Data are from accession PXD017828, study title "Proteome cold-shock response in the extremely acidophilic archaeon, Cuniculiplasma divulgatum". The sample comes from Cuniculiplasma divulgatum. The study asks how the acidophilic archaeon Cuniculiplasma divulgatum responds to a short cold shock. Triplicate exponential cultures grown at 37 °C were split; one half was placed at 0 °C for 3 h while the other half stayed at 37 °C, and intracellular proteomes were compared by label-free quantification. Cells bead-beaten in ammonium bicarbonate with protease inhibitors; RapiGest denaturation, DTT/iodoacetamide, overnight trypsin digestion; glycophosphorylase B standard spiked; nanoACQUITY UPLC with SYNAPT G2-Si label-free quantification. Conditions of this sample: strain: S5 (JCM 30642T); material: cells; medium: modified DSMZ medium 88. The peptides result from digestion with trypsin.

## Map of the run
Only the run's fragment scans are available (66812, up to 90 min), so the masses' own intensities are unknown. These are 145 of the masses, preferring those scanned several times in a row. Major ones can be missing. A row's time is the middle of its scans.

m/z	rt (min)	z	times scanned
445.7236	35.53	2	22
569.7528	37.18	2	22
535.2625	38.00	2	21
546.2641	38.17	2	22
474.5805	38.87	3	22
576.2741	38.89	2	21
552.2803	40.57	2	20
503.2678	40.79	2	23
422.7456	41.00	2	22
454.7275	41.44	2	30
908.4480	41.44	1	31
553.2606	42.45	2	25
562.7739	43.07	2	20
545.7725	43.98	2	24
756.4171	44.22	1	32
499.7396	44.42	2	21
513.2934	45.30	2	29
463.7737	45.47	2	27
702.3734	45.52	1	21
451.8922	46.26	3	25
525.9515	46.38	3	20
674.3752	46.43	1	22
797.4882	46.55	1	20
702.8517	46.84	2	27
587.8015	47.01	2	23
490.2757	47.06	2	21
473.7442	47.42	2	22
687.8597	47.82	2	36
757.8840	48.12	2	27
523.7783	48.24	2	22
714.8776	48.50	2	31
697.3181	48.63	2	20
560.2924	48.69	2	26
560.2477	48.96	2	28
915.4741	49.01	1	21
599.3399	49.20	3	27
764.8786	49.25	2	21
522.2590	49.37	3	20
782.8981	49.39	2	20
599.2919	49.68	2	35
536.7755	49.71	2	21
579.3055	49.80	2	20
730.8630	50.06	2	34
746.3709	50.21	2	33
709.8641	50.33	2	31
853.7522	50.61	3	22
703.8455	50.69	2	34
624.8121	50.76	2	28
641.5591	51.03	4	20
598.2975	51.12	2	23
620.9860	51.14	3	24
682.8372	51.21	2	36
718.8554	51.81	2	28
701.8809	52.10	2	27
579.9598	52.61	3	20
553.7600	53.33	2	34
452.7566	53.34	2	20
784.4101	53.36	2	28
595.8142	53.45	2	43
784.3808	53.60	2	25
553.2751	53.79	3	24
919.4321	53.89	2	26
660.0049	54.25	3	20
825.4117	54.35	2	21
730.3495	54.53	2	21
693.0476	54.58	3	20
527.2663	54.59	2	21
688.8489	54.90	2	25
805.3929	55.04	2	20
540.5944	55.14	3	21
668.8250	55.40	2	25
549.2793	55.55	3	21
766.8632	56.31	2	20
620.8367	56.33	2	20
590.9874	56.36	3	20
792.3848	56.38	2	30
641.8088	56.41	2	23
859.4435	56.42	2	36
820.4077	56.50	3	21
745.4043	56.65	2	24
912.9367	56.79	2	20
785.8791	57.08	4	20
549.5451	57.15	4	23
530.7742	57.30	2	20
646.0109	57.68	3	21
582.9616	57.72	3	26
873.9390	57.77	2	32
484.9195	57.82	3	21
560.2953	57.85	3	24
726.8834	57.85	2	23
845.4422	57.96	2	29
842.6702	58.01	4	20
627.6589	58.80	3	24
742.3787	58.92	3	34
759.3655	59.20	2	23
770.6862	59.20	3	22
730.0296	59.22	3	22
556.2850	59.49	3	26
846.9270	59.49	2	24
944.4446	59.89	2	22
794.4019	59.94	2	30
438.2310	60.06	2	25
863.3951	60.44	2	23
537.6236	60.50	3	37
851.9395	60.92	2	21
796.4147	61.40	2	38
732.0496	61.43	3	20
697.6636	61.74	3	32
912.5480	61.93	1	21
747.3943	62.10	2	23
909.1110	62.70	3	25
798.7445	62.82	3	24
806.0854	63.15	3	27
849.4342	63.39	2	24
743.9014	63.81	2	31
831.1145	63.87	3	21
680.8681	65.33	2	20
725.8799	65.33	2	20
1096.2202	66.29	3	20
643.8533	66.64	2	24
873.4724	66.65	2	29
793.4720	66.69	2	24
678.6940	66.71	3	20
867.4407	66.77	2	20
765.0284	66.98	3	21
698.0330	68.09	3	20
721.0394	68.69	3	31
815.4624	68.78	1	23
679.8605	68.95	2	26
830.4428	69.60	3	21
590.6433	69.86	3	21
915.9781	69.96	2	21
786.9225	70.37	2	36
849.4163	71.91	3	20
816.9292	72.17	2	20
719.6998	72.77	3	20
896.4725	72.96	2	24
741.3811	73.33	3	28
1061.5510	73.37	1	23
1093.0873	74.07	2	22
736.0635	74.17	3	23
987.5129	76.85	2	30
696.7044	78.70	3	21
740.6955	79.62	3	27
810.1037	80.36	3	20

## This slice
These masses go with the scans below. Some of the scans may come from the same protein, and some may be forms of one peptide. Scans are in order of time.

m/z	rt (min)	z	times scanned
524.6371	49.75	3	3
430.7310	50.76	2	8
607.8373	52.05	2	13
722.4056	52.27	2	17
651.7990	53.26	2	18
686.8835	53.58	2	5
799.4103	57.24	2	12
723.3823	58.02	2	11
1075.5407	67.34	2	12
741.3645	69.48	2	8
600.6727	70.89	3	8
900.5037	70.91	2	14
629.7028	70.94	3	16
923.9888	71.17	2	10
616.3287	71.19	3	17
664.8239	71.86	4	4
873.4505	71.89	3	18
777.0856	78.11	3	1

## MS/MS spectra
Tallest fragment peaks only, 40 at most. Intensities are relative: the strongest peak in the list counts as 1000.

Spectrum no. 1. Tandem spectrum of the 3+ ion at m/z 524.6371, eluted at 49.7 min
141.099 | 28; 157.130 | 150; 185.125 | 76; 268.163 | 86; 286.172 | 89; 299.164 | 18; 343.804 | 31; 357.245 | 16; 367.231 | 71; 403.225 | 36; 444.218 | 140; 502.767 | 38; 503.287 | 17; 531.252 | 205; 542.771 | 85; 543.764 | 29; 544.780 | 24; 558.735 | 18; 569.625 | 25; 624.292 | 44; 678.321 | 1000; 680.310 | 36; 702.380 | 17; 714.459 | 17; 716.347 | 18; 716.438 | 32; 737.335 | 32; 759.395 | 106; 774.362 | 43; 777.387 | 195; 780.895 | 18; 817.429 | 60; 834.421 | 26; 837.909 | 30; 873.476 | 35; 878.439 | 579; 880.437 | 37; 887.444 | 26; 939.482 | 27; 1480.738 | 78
Best candidate: KLLEGESVTIVNAAK
Assignment confidence: weak
Other contenders: none
Marked peaks:
* 403.23 = y4
* 716.44 = y7

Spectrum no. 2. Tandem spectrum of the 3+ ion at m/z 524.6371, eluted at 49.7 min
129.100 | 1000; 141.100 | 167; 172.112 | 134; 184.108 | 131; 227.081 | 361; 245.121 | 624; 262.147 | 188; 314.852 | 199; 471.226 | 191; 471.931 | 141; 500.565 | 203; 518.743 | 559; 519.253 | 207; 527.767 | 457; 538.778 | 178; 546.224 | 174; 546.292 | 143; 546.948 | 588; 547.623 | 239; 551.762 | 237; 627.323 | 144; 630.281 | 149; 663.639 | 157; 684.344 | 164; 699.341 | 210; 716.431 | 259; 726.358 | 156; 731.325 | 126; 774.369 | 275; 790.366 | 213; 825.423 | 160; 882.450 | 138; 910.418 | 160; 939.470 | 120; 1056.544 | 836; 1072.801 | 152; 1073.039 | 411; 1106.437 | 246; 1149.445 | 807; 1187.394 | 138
Best candidate: KLLEGESVTIVNAAK
Assignment confidence: weak
Other contenders: none
Marked peaks:
* 716.43 = y7

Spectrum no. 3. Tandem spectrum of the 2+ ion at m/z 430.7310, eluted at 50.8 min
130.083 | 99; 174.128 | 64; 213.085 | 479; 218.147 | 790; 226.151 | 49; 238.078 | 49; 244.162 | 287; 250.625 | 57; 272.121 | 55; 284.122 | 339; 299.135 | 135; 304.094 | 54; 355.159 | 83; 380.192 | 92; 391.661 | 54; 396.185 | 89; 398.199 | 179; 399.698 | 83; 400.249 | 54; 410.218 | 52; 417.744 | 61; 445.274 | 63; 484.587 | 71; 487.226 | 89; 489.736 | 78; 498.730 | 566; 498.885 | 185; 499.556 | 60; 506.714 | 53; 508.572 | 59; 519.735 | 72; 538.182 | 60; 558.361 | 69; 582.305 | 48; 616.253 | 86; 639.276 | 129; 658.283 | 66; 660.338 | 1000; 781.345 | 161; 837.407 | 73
Best candidate: SIGDMLPK
Assignment confidence: weak
Other contenders: none
Marked peaks:
* 244.16 = y2
* 304.09 = int GDM
* 355.16 = b4-H2O
* 660.34 = y6

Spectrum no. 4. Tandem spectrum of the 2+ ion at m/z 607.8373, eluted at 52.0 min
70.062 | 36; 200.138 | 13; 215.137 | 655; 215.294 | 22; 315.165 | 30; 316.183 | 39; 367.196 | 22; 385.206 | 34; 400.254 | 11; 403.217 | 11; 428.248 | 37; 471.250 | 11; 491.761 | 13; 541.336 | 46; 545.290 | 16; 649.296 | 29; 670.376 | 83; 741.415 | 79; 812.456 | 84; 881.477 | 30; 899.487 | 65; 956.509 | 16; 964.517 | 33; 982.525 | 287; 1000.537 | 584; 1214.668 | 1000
Best candidate: not identified

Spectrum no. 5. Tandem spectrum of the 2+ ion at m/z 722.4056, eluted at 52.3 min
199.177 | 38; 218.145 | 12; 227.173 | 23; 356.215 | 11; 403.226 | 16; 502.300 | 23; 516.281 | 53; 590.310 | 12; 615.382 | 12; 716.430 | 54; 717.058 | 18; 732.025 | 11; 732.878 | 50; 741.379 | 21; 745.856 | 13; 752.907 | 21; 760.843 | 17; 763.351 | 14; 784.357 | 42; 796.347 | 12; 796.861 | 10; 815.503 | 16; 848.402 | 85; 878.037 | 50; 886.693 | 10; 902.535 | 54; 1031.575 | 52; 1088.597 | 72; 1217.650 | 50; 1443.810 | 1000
Best candidate: LLEGESVTIVNAAK
Assignment confidence: very strong
Other contenders: none
Marked peaks:
* 199.18 = a2
* 227.17 = b2
* 356.22 = b3
* 403.23 = y4
* 502.30 = y5
* 516.28 = y10^2
* 615.38 = y6
* 716.43 = y7
* 815.50 = y8
* 902.54 = y9
* 1031.58 = y10
* 1088.60 = y11
* 1217.65 = y12
* 1443.81 = p

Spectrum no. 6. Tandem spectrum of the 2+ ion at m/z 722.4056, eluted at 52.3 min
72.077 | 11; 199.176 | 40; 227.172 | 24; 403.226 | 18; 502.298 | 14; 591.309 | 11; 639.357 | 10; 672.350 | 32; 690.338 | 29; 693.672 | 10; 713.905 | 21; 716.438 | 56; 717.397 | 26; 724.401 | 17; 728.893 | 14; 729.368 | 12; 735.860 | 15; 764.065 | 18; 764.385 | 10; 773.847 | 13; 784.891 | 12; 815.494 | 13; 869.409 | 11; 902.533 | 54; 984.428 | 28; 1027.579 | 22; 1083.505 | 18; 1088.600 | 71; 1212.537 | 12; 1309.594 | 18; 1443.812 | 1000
Same precursor as scan 5 and at about the same time. Shared peaks include that scan's b2, y4, y5, y7, y8, y9 and y11.
Best candidate: LLEGESVTIVNAAK
Assignment confidence: very strong
Other contenders: none
Marked peaks:
* 227.17 = b2
* 403.23 = y4
* 502.30 = y5
* 713.91 = p-NH3^2
* 716.44 = y7
* 815.49 = y8
* 902.53 = y9
* 1088.60 = y11
* 1443.81 = p

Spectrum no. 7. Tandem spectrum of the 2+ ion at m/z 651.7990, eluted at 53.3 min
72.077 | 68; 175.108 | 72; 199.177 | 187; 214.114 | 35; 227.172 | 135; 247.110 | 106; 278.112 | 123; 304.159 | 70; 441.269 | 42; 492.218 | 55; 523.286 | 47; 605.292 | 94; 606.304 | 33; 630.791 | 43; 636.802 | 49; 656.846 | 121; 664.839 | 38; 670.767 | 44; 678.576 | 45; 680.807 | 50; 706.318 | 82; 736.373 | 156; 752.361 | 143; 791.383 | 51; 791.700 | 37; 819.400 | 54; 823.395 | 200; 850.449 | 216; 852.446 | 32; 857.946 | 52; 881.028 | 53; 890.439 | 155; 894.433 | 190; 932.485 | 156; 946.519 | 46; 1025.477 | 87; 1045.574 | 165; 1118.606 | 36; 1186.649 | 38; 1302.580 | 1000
Best candidate: YNMAAFSVDER
Assignment confidence: strong
Other contenders: none
Marked peaks:
* 278.11 = b2
* 304.16 = y2
* 605.29 = y5
* 752.36 = y6
* 823.40 = y7
* 894.43 = y8
* 1025.48 = y9
* 1302.58 = p

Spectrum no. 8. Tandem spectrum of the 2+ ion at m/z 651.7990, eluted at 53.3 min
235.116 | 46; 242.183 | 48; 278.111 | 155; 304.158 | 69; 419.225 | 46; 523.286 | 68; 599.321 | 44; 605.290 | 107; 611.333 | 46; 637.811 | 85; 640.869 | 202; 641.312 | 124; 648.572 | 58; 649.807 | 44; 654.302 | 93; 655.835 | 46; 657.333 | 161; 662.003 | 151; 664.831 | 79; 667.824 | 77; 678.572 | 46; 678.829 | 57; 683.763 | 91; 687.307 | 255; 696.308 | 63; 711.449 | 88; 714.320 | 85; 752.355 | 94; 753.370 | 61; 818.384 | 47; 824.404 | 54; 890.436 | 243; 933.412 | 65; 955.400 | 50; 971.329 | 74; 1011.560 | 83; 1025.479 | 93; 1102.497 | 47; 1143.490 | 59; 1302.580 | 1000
Same precursor as scan 7 and at about the same time. The peaks in common include that scan's b2, y2, y5, y6 and y9.
Best candidate: YNMAAFSVDER
Assignment confidence: strong
Other contenders: none
Marked peaks:
* 278.11 = b2
* 304.16 = y2
* 605.29 = y5
* 752.36 = y6
* 1025.48 = y9
* 1302.58 = p

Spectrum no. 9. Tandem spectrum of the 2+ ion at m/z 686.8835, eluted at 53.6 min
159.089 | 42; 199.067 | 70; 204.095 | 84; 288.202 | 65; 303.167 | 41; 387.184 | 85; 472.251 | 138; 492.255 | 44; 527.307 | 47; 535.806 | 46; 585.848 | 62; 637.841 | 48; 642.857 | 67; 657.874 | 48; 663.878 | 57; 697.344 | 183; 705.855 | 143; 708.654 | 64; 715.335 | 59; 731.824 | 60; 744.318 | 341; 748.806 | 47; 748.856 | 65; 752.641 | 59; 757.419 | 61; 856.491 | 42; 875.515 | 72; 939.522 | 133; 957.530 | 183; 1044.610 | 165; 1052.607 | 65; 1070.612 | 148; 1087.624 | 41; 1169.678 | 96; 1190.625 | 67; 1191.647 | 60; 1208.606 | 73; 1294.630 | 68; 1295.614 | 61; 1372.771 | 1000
Best candidate: KLLEGESVTIVNA
Assignment confidence: strong
Other contenders: none
Marked peaks:
* 204.10 = y2
* 303.17 = y3
* 535.81 = b10^2
* 757.42 = b7
* 856.49 = b8
* 939.52 = b9-H2O
* 957.53 = b9
* 1052.61 = b10-H2O
* 1070.61 = b10
* 1169.68 = b11
* 1372.77 = p

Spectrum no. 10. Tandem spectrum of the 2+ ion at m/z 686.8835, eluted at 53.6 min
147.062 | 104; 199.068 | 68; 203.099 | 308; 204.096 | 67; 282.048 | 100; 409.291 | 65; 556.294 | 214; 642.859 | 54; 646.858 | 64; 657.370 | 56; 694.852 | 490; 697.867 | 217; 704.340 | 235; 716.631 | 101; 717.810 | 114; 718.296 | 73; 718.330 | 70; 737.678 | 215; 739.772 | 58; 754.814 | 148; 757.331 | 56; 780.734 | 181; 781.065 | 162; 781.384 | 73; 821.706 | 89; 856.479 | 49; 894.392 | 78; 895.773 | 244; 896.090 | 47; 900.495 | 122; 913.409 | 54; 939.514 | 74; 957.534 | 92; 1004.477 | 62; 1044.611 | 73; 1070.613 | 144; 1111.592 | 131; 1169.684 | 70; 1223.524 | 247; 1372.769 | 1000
Same precursor as scan 9 and at about the same time. The peaks in common include scan 9's b8, b9, b10, b11 and y2.
Best candidate: KLLEGESVTIVNA
Assignment confidence: moderate
Other contenders: none
Marked peaks:
* 204.10 = y2
* 856.48 = b8
* 939.51 = b9-H2O
* 957.53 = b9
* 1070.61 = b10
* 1169.68 = b11
* 1372.77 = p

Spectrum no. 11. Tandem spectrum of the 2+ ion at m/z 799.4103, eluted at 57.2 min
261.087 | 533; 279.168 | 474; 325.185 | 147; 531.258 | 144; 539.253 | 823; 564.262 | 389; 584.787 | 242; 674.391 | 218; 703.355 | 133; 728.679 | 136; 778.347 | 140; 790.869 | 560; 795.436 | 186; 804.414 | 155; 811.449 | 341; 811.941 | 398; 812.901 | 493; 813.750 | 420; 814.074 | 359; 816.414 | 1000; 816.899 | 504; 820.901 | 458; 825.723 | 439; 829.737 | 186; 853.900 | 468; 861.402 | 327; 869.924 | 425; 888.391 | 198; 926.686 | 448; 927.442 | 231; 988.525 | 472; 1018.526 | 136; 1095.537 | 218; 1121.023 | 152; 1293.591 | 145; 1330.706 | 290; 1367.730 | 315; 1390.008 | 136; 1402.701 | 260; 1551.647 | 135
Best candidate: unknown

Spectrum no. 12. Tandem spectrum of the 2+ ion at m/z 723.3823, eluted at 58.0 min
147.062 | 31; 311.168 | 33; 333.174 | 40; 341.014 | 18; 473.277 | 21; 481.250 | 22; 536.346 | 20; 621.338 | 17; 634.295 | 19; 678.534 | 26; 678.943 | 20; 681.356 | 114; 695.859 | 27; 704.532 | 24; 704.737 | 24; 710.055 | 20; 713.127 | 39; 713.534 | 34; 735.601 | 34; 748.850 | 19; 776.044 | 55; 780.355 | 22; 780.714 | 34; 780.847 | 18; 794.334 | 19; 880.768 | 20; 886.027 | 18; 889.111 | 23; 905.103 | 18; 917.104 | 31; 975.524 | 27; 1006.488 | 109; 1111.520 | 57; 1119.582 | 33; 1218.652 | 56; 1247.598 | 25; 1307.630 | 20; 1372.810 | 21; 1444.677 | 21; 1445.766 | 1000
Best candidate: QVVLIQMDGDLSK
Assignment confidence: strong
Other contenders: none
Marked peaks:
* 536.35 = b5-NH3
* 634.30 = y6
* 1006.49 = y9
* 1119.58 = y10
* 1218.65 = y11
* 1445.77 = p

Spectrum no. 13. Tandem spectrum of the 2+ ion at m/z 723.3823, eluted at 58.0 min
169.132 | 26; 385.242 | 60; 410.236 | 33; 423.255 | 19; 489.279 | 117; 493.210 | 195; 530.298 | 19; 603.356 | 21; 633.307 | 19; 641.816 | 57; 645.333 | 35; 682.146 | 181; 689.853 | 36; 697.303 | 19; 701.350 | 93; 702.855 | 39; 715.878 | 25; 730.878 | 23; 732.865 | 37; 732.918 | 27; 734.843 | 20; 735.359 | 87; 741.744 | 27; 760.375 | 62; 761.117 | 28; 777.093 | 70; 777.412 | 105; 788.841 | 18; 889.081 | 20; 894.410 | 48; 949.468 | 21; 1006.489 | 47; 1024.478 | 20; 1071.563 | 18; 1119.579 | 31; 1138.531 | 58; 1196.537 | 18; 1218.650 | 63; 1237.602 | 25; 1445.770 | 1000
Same precursor as scan 12 and at about the same time. The peaks in common include that scan's y9, y10 and y11.
Best candidate: QVVLIQMDGDLSK
Assignment confidence: strong
Other contenders: none
Marked peaks:
* 423.26 = b4-NH3
* 1006.49 = y9
* 1119.58 = y10
* 1218.65 = y11
* 1445.77 = p

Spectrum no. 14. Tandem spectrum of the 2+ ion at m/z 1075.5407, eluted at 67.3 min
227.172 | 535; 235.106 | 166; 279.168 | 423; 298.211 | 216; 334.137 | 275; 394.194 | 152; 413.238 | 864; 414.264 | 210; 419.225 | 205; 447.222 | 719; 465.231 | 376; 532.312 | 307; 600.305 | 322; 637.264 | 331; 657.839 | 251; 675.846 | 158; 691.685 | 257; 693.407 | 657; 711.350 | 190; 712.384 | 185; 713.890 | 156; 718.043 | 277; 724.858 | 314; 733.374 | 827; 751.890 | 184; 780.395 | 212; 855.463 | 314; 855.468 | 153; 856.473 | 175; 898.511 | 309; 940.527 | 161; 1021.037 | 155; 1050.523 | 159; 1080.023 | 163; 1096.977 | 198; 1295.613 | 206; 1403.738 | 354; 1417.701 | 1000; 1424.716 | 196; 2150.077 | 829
Best candidate: IVFFDESDQLTPEAQAALR
Assignment confidence: weak
Other contenders: none
Marked peaks:
* 855.47 = y8
* 1295.61 = b11
* 2150.08 = p

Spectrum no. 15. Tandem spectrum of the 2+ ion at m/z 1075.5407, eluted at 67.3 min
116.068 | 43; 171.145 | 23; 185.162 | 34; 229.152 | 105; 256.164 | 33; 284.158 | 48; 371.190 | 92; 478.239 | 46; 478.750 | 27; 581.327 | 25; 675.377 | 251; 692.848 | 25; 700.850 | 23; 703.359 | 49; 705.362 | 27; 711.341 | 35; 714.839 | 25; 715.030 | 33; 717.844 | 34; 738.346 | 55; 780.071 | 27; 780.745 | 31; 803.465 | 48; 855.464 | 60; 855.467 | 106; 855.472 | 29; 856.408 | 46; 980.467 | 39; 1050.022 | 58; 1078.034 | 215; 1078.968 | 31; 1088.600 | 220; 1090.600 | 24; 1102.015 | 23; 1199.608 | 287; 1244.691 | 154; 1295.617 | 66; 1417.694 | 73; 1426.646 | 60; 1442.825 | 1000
Best candidate: IVFFDESDQLTPEAQAALR
Assignment confidence: weak
Other contenders: none
Marked peaks:
* 185.16 = a2
* 855.47 = y8
* 1295.62 = b11

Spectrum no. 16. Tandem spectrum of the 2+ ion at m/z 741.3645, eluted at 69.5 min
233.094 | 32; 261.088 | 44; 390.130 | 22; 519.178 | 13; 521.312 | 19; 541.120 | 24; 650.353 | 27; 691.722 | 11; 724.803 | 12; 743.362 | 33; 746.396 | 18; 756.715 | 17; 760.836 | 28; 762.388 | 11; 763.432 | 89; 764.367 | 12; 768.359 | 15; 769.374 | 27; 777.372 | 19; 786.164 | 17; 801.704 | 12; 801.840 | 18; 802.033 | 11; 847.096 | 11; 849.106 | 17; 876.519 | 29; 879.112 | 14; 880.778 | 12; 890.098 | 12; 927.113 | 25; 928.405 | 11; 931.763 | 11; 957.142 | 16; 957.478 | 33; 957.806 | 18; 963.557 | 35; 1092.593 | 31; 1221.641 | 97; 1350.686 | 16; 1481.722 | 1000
Best candidate: MEEESIIENFIK
Assignment confidence: very strong
Other contenders: none
Marked peaks:
* 233.09 = a2
* 261.09 = b2
* 390.13 = b3
* 519.18 = b4
* 521.31 = y4
* 650.35 = y5
* 763.43 = y6
* 876.52 = y7
* 963.56 = y8
* 1092.59 = y9
* 1221.64 = y10
* 1350.69 = y11
* 1481.72 = p

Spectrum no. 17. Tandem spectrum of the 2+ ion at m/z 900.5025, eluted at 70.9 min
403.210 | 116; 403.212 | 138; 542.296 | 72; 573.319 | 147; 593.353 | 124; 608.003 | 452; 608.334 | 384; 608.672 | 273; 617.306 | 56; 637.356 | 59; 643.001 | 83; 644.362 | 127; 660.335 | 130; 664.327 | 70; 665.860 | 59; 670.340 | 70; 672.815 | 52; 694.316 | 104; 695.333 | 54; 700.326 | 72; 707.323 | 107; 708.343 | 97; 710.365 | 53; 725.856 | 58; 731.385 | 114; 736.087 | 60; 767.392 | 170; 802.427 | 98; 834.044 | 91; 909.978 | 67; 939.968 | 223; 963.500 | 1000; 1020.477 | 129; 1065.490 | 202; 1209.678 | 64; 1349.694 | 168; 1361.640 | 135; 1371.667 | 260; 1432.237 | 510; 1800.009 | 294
Best candidate: IASLTAASVALASAGIPMR
Assignment confidence: strong
Other contenders: none
Marked peaks:
* 403.21 = y3
* 573.32 = y5
* 644.36 = y6
* 731.39 = y7
* 802.43 = y8
* 1209.68 = b14-H2O
* 1800.01 = p

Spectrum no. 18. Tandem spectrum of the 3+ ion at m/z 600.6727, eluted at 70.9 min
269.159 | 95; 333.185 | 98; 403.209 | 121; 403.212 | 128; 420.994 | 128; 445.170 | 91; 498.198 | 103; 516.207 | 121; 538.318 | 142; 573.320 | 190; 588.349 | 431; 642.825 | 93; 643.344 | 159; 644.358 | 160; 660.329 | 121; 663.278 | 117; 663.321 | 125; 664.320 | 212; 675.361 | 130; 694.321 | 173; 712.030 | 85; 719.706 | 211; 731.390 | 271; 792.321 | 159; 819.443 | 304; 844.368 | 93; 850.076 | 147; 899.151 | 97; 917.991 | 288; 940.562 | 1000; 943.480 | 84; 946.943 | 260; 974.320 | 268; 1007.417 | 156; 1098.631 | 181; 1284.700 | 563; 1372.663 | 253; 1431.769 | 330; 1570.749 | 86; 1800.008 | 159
The same neutral mass as scan 17, in a different charge state and at about the same time. Shared peaks include scan 17's y3, y5, y6 and y7.
Best candidate: IASLTAASVALASAGIPMR
Assignment confidence: strong
Other contenders: none
Marked peaks:
* 403.21 = y3
* 573.32 = y5
* 644.36 = y6
* 731.39 = y7
* 1800.01 = p

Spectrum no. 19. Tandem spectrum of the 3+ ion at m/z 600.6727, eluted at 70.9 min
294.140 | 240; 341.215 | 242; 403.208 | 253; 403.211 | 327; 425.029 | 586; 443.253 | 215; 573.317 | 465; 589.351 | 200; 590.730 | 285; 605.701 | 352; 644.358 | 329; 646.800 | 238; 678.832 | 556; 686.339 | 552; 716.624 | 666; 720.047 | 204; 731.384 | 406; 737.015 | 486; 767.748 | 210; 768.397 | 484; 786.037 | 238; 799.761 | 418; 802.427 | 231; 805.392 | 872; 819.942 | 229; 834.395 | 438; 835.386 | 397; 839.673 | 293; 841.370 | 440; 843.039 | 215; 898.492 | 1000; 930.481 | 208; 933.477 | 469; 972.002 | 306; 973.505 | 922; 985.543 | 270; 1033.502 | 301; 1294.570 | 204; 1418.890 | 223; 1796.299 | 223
Same precursor as scan 18 and at about the same time. Shared peaks include scan 18's y3, y5, y6 and y7.
Best candidate: IASLTAASVALASAGIPMR
Assignment confidence: strong
Other contenders: none
Marked peaks:
* 403.21 = y3
* 573.32 = y5
* 644.36 = y6
* 731.38 = y7
* 802.43 = y8
* 898.49 = y9-NH3

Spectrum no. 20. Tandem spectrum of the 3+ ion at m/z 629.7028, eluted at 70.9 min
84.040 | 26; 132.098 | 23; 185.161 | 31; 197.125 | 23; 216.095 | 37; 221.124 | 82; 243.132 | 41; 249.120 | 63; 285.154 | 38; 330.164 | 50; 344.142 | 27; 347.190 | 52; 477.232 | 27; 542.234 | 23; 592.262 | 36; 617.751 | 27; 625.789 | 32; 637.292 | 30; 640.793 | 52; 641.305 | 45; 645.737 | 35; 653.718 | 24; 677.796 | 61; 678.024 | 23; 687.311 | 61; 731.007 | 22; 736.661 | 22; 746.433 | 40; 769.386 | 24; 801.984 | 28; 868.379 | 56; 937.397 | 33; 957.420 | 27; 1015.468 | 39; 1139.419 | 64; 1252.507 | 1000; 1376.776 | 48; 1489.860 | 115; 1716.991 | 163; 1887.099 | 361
Best candidate: AVNILQSISFIEKPTVK
Assignment confidence: strong
Other contenders: none
Marked peaks:
* 285.15 = b3
* 801.98 = y14^2
* 1376.78 = y12
* 1489.86 = y13
* 1716.99 = y15
* 1887.10 = p

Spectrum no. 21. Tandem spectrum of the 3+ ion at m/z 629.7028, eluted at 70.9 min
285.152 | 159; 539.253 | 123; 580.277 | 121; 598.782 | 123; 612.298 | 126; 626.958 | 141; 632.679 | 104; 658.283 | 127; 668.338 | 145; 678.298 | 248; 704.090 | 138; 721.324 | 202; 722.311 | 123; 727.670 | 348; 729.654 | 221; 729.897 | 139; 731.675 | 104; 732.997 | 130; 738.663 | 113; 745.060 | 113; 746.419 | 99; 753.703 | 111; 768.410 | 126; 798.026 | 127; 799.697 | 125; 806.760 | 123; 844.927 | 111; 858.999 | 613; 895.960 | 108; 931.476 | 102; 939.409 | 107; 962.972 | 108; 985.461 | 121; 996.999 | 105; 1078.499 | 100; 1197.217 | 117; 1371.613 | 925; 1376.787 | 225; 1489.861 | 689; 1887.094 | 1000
Same precursor as scan 20 and at about the same time. Shared peaks include scan 20's b3, y12 and y13.
Best candidate: AVNILQSISFIEKPTVK
Assignment confidence: strong
Other contenders: none
Marked peaks:
* 285.15 = b3
* 859.00 = y15^2
* 1376.79 = y12
* 1489.86 = y13
* 1887.09 = p

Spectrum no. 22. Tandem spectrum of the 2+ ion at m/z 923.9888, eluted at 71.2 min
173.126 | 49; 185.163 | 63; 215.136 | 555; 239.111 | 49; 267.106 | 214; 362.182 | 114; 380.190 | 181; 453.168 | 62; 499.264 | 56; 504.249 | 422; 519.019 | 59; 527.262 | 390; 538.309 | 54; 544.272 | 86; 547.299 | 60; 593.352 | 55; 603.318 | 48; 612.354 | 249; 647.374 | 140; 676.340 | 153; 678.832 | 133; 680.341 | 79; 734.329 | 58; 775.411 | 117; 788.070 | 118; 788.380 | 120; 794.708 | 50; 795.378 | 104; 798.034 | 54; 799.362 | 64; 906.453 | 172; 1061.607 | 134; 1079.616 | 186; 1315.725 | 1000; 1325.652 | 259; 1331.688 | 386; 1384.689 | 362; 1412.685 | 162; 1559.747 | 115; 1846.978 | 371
Best candidate: VISEALSAAVMVEQFPR
Assignment confidence: strong
Other contenders: none
Marked peaks:
* 185.16 = a2
* 547.30 = y4
* 676.34 = y5
* 775.41 = y6
* 906.45 = y7
* 1846.98 = p

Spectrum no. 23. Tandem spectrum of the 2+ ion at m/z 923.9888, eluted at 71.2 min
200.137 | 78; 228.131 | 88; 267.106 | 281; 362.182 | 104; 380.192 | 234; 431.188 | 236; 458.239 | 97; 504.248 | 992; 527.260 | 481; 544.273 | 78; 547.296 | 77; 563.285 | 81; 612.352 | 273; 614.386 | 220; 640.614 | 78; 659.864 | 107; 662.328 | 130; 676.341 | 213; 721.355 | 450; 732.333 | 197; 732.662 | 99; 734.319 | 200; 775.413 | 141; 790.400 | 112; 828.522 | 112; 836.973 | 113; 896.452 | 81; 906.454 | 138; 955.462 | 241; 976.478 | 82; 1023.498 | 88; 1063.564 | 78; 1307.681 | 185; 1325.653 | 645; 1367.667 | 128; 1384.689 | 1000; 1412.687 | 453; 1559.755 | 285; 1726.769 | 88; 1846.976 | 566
The same precursor as scan 22 and at about the same time. The peaks in common include scan 22's y4, y5, y6 and y7.
Best candidate: VISEALSAAVMVEQFPR
Assignment confidence: strong
Other contenders: none
Marked peaks:
* 547.30 = y4
* 676.34 = y5
* 775.41 = y6
* 906.45 = y7
* 1846.98 = p

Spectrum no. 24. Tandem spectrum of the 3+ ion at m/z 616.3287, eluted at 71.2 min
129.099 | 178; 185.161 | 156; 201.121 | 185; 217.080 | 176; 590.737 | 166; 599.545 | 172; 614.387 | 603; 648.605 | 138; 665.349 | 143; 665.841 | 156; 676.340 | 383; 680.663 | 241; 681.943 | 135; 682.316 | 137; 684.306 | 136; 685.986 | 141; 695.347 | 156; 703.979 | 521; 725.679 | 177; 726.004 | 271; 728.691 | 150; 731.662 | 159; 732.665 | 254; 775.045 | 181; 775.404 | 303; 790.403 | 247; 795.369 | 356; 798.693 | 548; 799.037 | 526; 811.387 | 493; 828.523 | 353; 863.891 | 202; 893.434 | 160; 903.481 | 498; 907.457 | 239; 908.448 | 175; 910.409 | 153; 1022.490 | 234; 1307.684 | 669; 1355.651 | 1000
Best candidate: VISEALSAAVMVEQFPR
Assignment confidence: weak
Other contenders: none
Marked peaks:
* 185.16 = a2
* 665.35 = y12-H2O^2
* 665.84 = y12-NH3^2
* 676.34 = y5
* 775.40 = y6

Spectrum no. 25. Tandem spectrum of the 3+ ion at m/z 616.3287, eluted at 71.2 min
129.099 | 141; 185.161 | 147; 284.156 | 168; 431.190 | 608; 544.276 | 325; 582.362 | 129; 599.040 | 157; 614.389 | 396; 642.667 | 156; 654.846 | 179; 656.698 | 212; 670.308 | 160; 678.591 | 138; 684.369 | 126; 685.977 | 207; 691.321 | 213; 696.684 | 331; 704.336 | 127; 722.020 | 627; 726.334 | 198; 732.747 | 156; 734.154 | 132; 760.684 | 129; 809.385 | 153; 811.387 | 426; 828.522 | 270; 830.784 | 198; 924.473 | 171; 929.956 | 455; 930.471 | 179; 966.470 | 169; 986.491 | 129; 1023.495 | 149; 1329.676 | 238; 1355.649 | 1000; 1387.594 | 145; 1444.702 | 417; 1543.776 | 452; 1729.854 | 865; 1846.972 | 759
Best candidate: VISEALSAAVMVEQFPR
Assignment confidence: weak
Other contenders: none
Marked peaks:
* 809.39 = y15-NH3^2
* 1329.68 = y12-H2O
* 1846.97 = p

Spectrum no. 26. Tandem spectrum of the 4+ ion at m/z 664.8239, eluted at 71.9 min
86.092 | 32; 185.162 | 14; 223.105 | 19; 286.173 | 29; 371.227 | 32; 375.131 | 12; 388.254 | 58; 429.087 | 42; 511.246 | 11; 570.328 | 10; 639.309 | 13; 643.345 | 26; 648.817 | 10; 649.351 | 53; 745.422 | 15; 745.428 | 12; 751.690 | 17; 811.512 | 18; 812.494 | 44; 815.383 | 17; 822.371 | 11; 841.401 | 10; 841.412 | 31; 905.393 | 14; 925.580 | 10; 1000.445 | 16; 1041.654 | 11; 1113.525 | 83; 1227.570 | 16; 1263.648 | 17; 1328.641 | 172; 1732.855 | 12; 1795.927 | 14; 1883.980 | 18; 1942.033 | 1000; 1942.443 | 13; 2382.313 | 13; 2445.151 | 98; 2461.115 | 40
Best candidate: IVLDLSKDEDNFGQADLPMAVLSK, carrying a calcium ion in place of two protons (+37.947 Da) at an undetermined site
Assignment confidence: very weak
Other contenders: none
Marked peaks:
* 185.16 = a2
* 745.43 = y7
* 815.38 = y22^3
* 822.37 = y15^2
* 1328.64 = p^2

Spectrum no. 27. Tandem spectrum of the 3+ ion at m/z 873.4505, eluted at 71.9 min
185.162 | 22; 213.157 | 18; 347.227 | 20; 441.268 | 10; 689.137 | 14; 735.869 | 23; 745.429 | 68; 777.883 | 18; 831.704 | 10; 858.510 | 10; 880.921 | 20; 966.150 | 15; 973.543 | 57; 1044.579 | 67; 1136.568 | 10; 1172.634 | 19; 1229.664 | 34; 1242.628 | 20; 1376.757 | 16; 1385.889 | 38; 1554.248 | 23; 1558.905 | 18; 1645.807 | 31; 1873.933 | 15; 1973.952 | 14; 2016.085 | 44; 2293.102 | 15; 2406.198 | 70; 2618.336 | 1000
Best candidate: IVLDLSKDEDNFGQADLPMAVLSK
Assignment confidence: strong
Other contenders: none
Marked peaks:
* 185.16 = a2
* 213.16 = b2
* 347.23 = y3
* 441.27 = b4
* 745.43 = y7
* 858.51 = y8
* 880.92 = b16^2
* 973.54 = y9
* 1044.58 = y10
* 1136.57 = b21^2
* 1172.63 = y11
* 1229.66 = y12
* 1242.63 = b11
* 1645.81 = b15
* 1873.93 = b17
* 2293.10 = y21
* 2406.20 = y22
* 2618.34 = p

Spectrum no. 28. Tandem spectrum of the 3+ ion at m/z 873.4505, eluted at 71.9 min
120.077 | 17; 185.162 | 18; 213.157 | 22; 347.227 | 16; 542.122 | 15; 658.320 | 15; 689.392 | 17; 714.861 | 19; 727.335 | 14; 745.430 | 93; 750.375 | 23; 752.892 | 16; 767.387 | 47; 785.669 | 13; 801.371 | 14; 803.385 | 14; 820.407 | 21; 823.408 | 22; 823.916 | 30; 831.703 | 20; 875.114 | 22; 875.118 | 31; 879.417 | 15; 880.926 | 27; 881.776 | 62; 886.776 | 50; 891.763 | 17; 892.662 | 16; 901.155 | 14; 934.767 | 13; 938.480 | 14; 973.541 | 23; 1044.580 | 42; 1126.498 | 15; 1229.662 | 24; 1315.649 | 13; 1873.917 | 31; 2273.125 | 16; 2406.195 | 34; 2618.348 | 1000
Same precursor as scan 27 and at about the same time. Recurring here: that scan's b16^2, b17, y3, y7, y9, y10, y12 and y22.
Best candidate: IVLDLSKDEDNFGQADLPMAVLSK
Assignment confidence: strong
Other contenders: none
Marked peaks:
* 185.16 = a2
* 213.16 = b2
* 347.23 = y3
* 714.86 = b13-H2O^2
* 745.43 = y7
* 823.41 = b15^2
* 823.92 = b15^2+i
* 880.93 = b16^2
* 973.54 = y9
* 1044.58 = y10
* 1229.66 = y12
* 1873.92 = b17
* 2406.20 = y22
* 2618.35 = p

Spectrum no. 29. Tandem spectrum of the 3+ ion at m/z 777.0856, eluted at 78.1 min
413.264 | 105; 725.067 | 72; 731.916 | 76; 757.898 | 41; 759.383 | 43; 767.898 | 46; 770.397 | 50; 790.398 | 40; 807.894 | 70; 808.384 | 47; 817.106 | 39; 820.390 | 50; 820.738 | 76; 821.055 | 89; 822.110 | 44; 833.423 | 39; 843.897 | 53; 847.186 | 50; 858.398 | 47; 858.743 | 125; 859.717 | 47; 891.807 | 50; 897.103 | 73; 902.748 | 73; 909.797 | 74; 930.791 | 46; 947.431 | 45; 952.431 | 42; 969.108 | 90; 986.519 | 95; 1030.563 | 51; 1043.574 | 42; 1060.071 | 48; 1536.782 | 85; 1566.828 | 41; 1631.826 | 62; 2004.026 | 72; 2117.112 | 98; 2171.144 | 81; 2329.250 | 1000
Best candidate: no peptide assigned

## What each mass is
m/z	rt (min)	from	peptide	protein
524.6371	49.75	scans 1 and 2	KLLEGESVTIVNAAK (uncertain)	rpl13, if the peptide is right
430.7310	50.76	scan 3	SIGDMLPK (only a guess)	rpl13, if the peptide is right
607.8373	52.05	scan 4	unknown	-
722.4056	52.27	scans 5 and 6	LLEGESVTIVNAAK	rpl13
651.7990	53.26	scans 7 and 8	YNMAAFSVDER	rrp41
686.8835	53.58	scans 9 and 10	KLLEGESVTIVNA	rpl13
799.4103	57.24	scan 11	unknown	-
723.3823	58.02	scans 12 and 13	QVVLIQMDGDLSK	rrp41
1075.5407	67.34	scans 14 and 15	IVFFDESDQLTPEAQAALR (uncertain)	Replication factor C small subunit (A0A1N5WFE3), if the peptide is right
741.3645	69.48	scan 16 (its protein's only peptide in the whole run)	MEEESIIENFIK	Uncharacterized protein (A0A1R4A8P3) (rests on one peptide)
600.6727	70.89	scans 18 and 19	IASLTAASVALASAGIPMR	rrp41
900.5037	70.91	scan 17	IASLTAASVALASAGIPMR	rrp41
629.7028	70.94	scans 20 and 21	AVNILQSISFIEKPTVK	Replication factor C small subunit (A0A1N5WFE3)
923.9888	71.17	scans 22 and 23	VISEALSAAVMVEQFPR	rrp41
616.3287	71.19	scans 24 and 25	VISEALSAAVMVEQFPR (uncertain)	rrp41, if the peptide is right
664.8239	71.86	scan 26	IVLDLSKDEDNFGQADLPMAVLSK, carrying a calcium ion in place of two protons (+37.947 Da) at an undetermined site (only a guess)	rrp41, if the peptide is right
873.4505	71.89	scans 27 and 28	IVLDLSKDEDNFGQADLPMAVLSK	rrp41
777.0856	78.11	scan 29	unknown	-

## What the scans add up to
- Scans 5, 6 and 9: 2 peptides of Large ribosomal subunit protein uL13 (rpl13, A0A1N5VR19). These scans cover residues 21-35 of its 141 residues. Scans 1, 2, 3 and 10 may belong here too.
- Scans 7, 8, 12, 13, 17, 18, 19, 22, 23, 27 and 28: 5 peptides of Exosome complex component Rrp41 (rrp41, A0A1R4A5I2). These scans cover residues 78-88, 103-119, 137-155, 170-193 and 196-208 of its 250 residues. Scans 24, 25 and 26 may belong here too.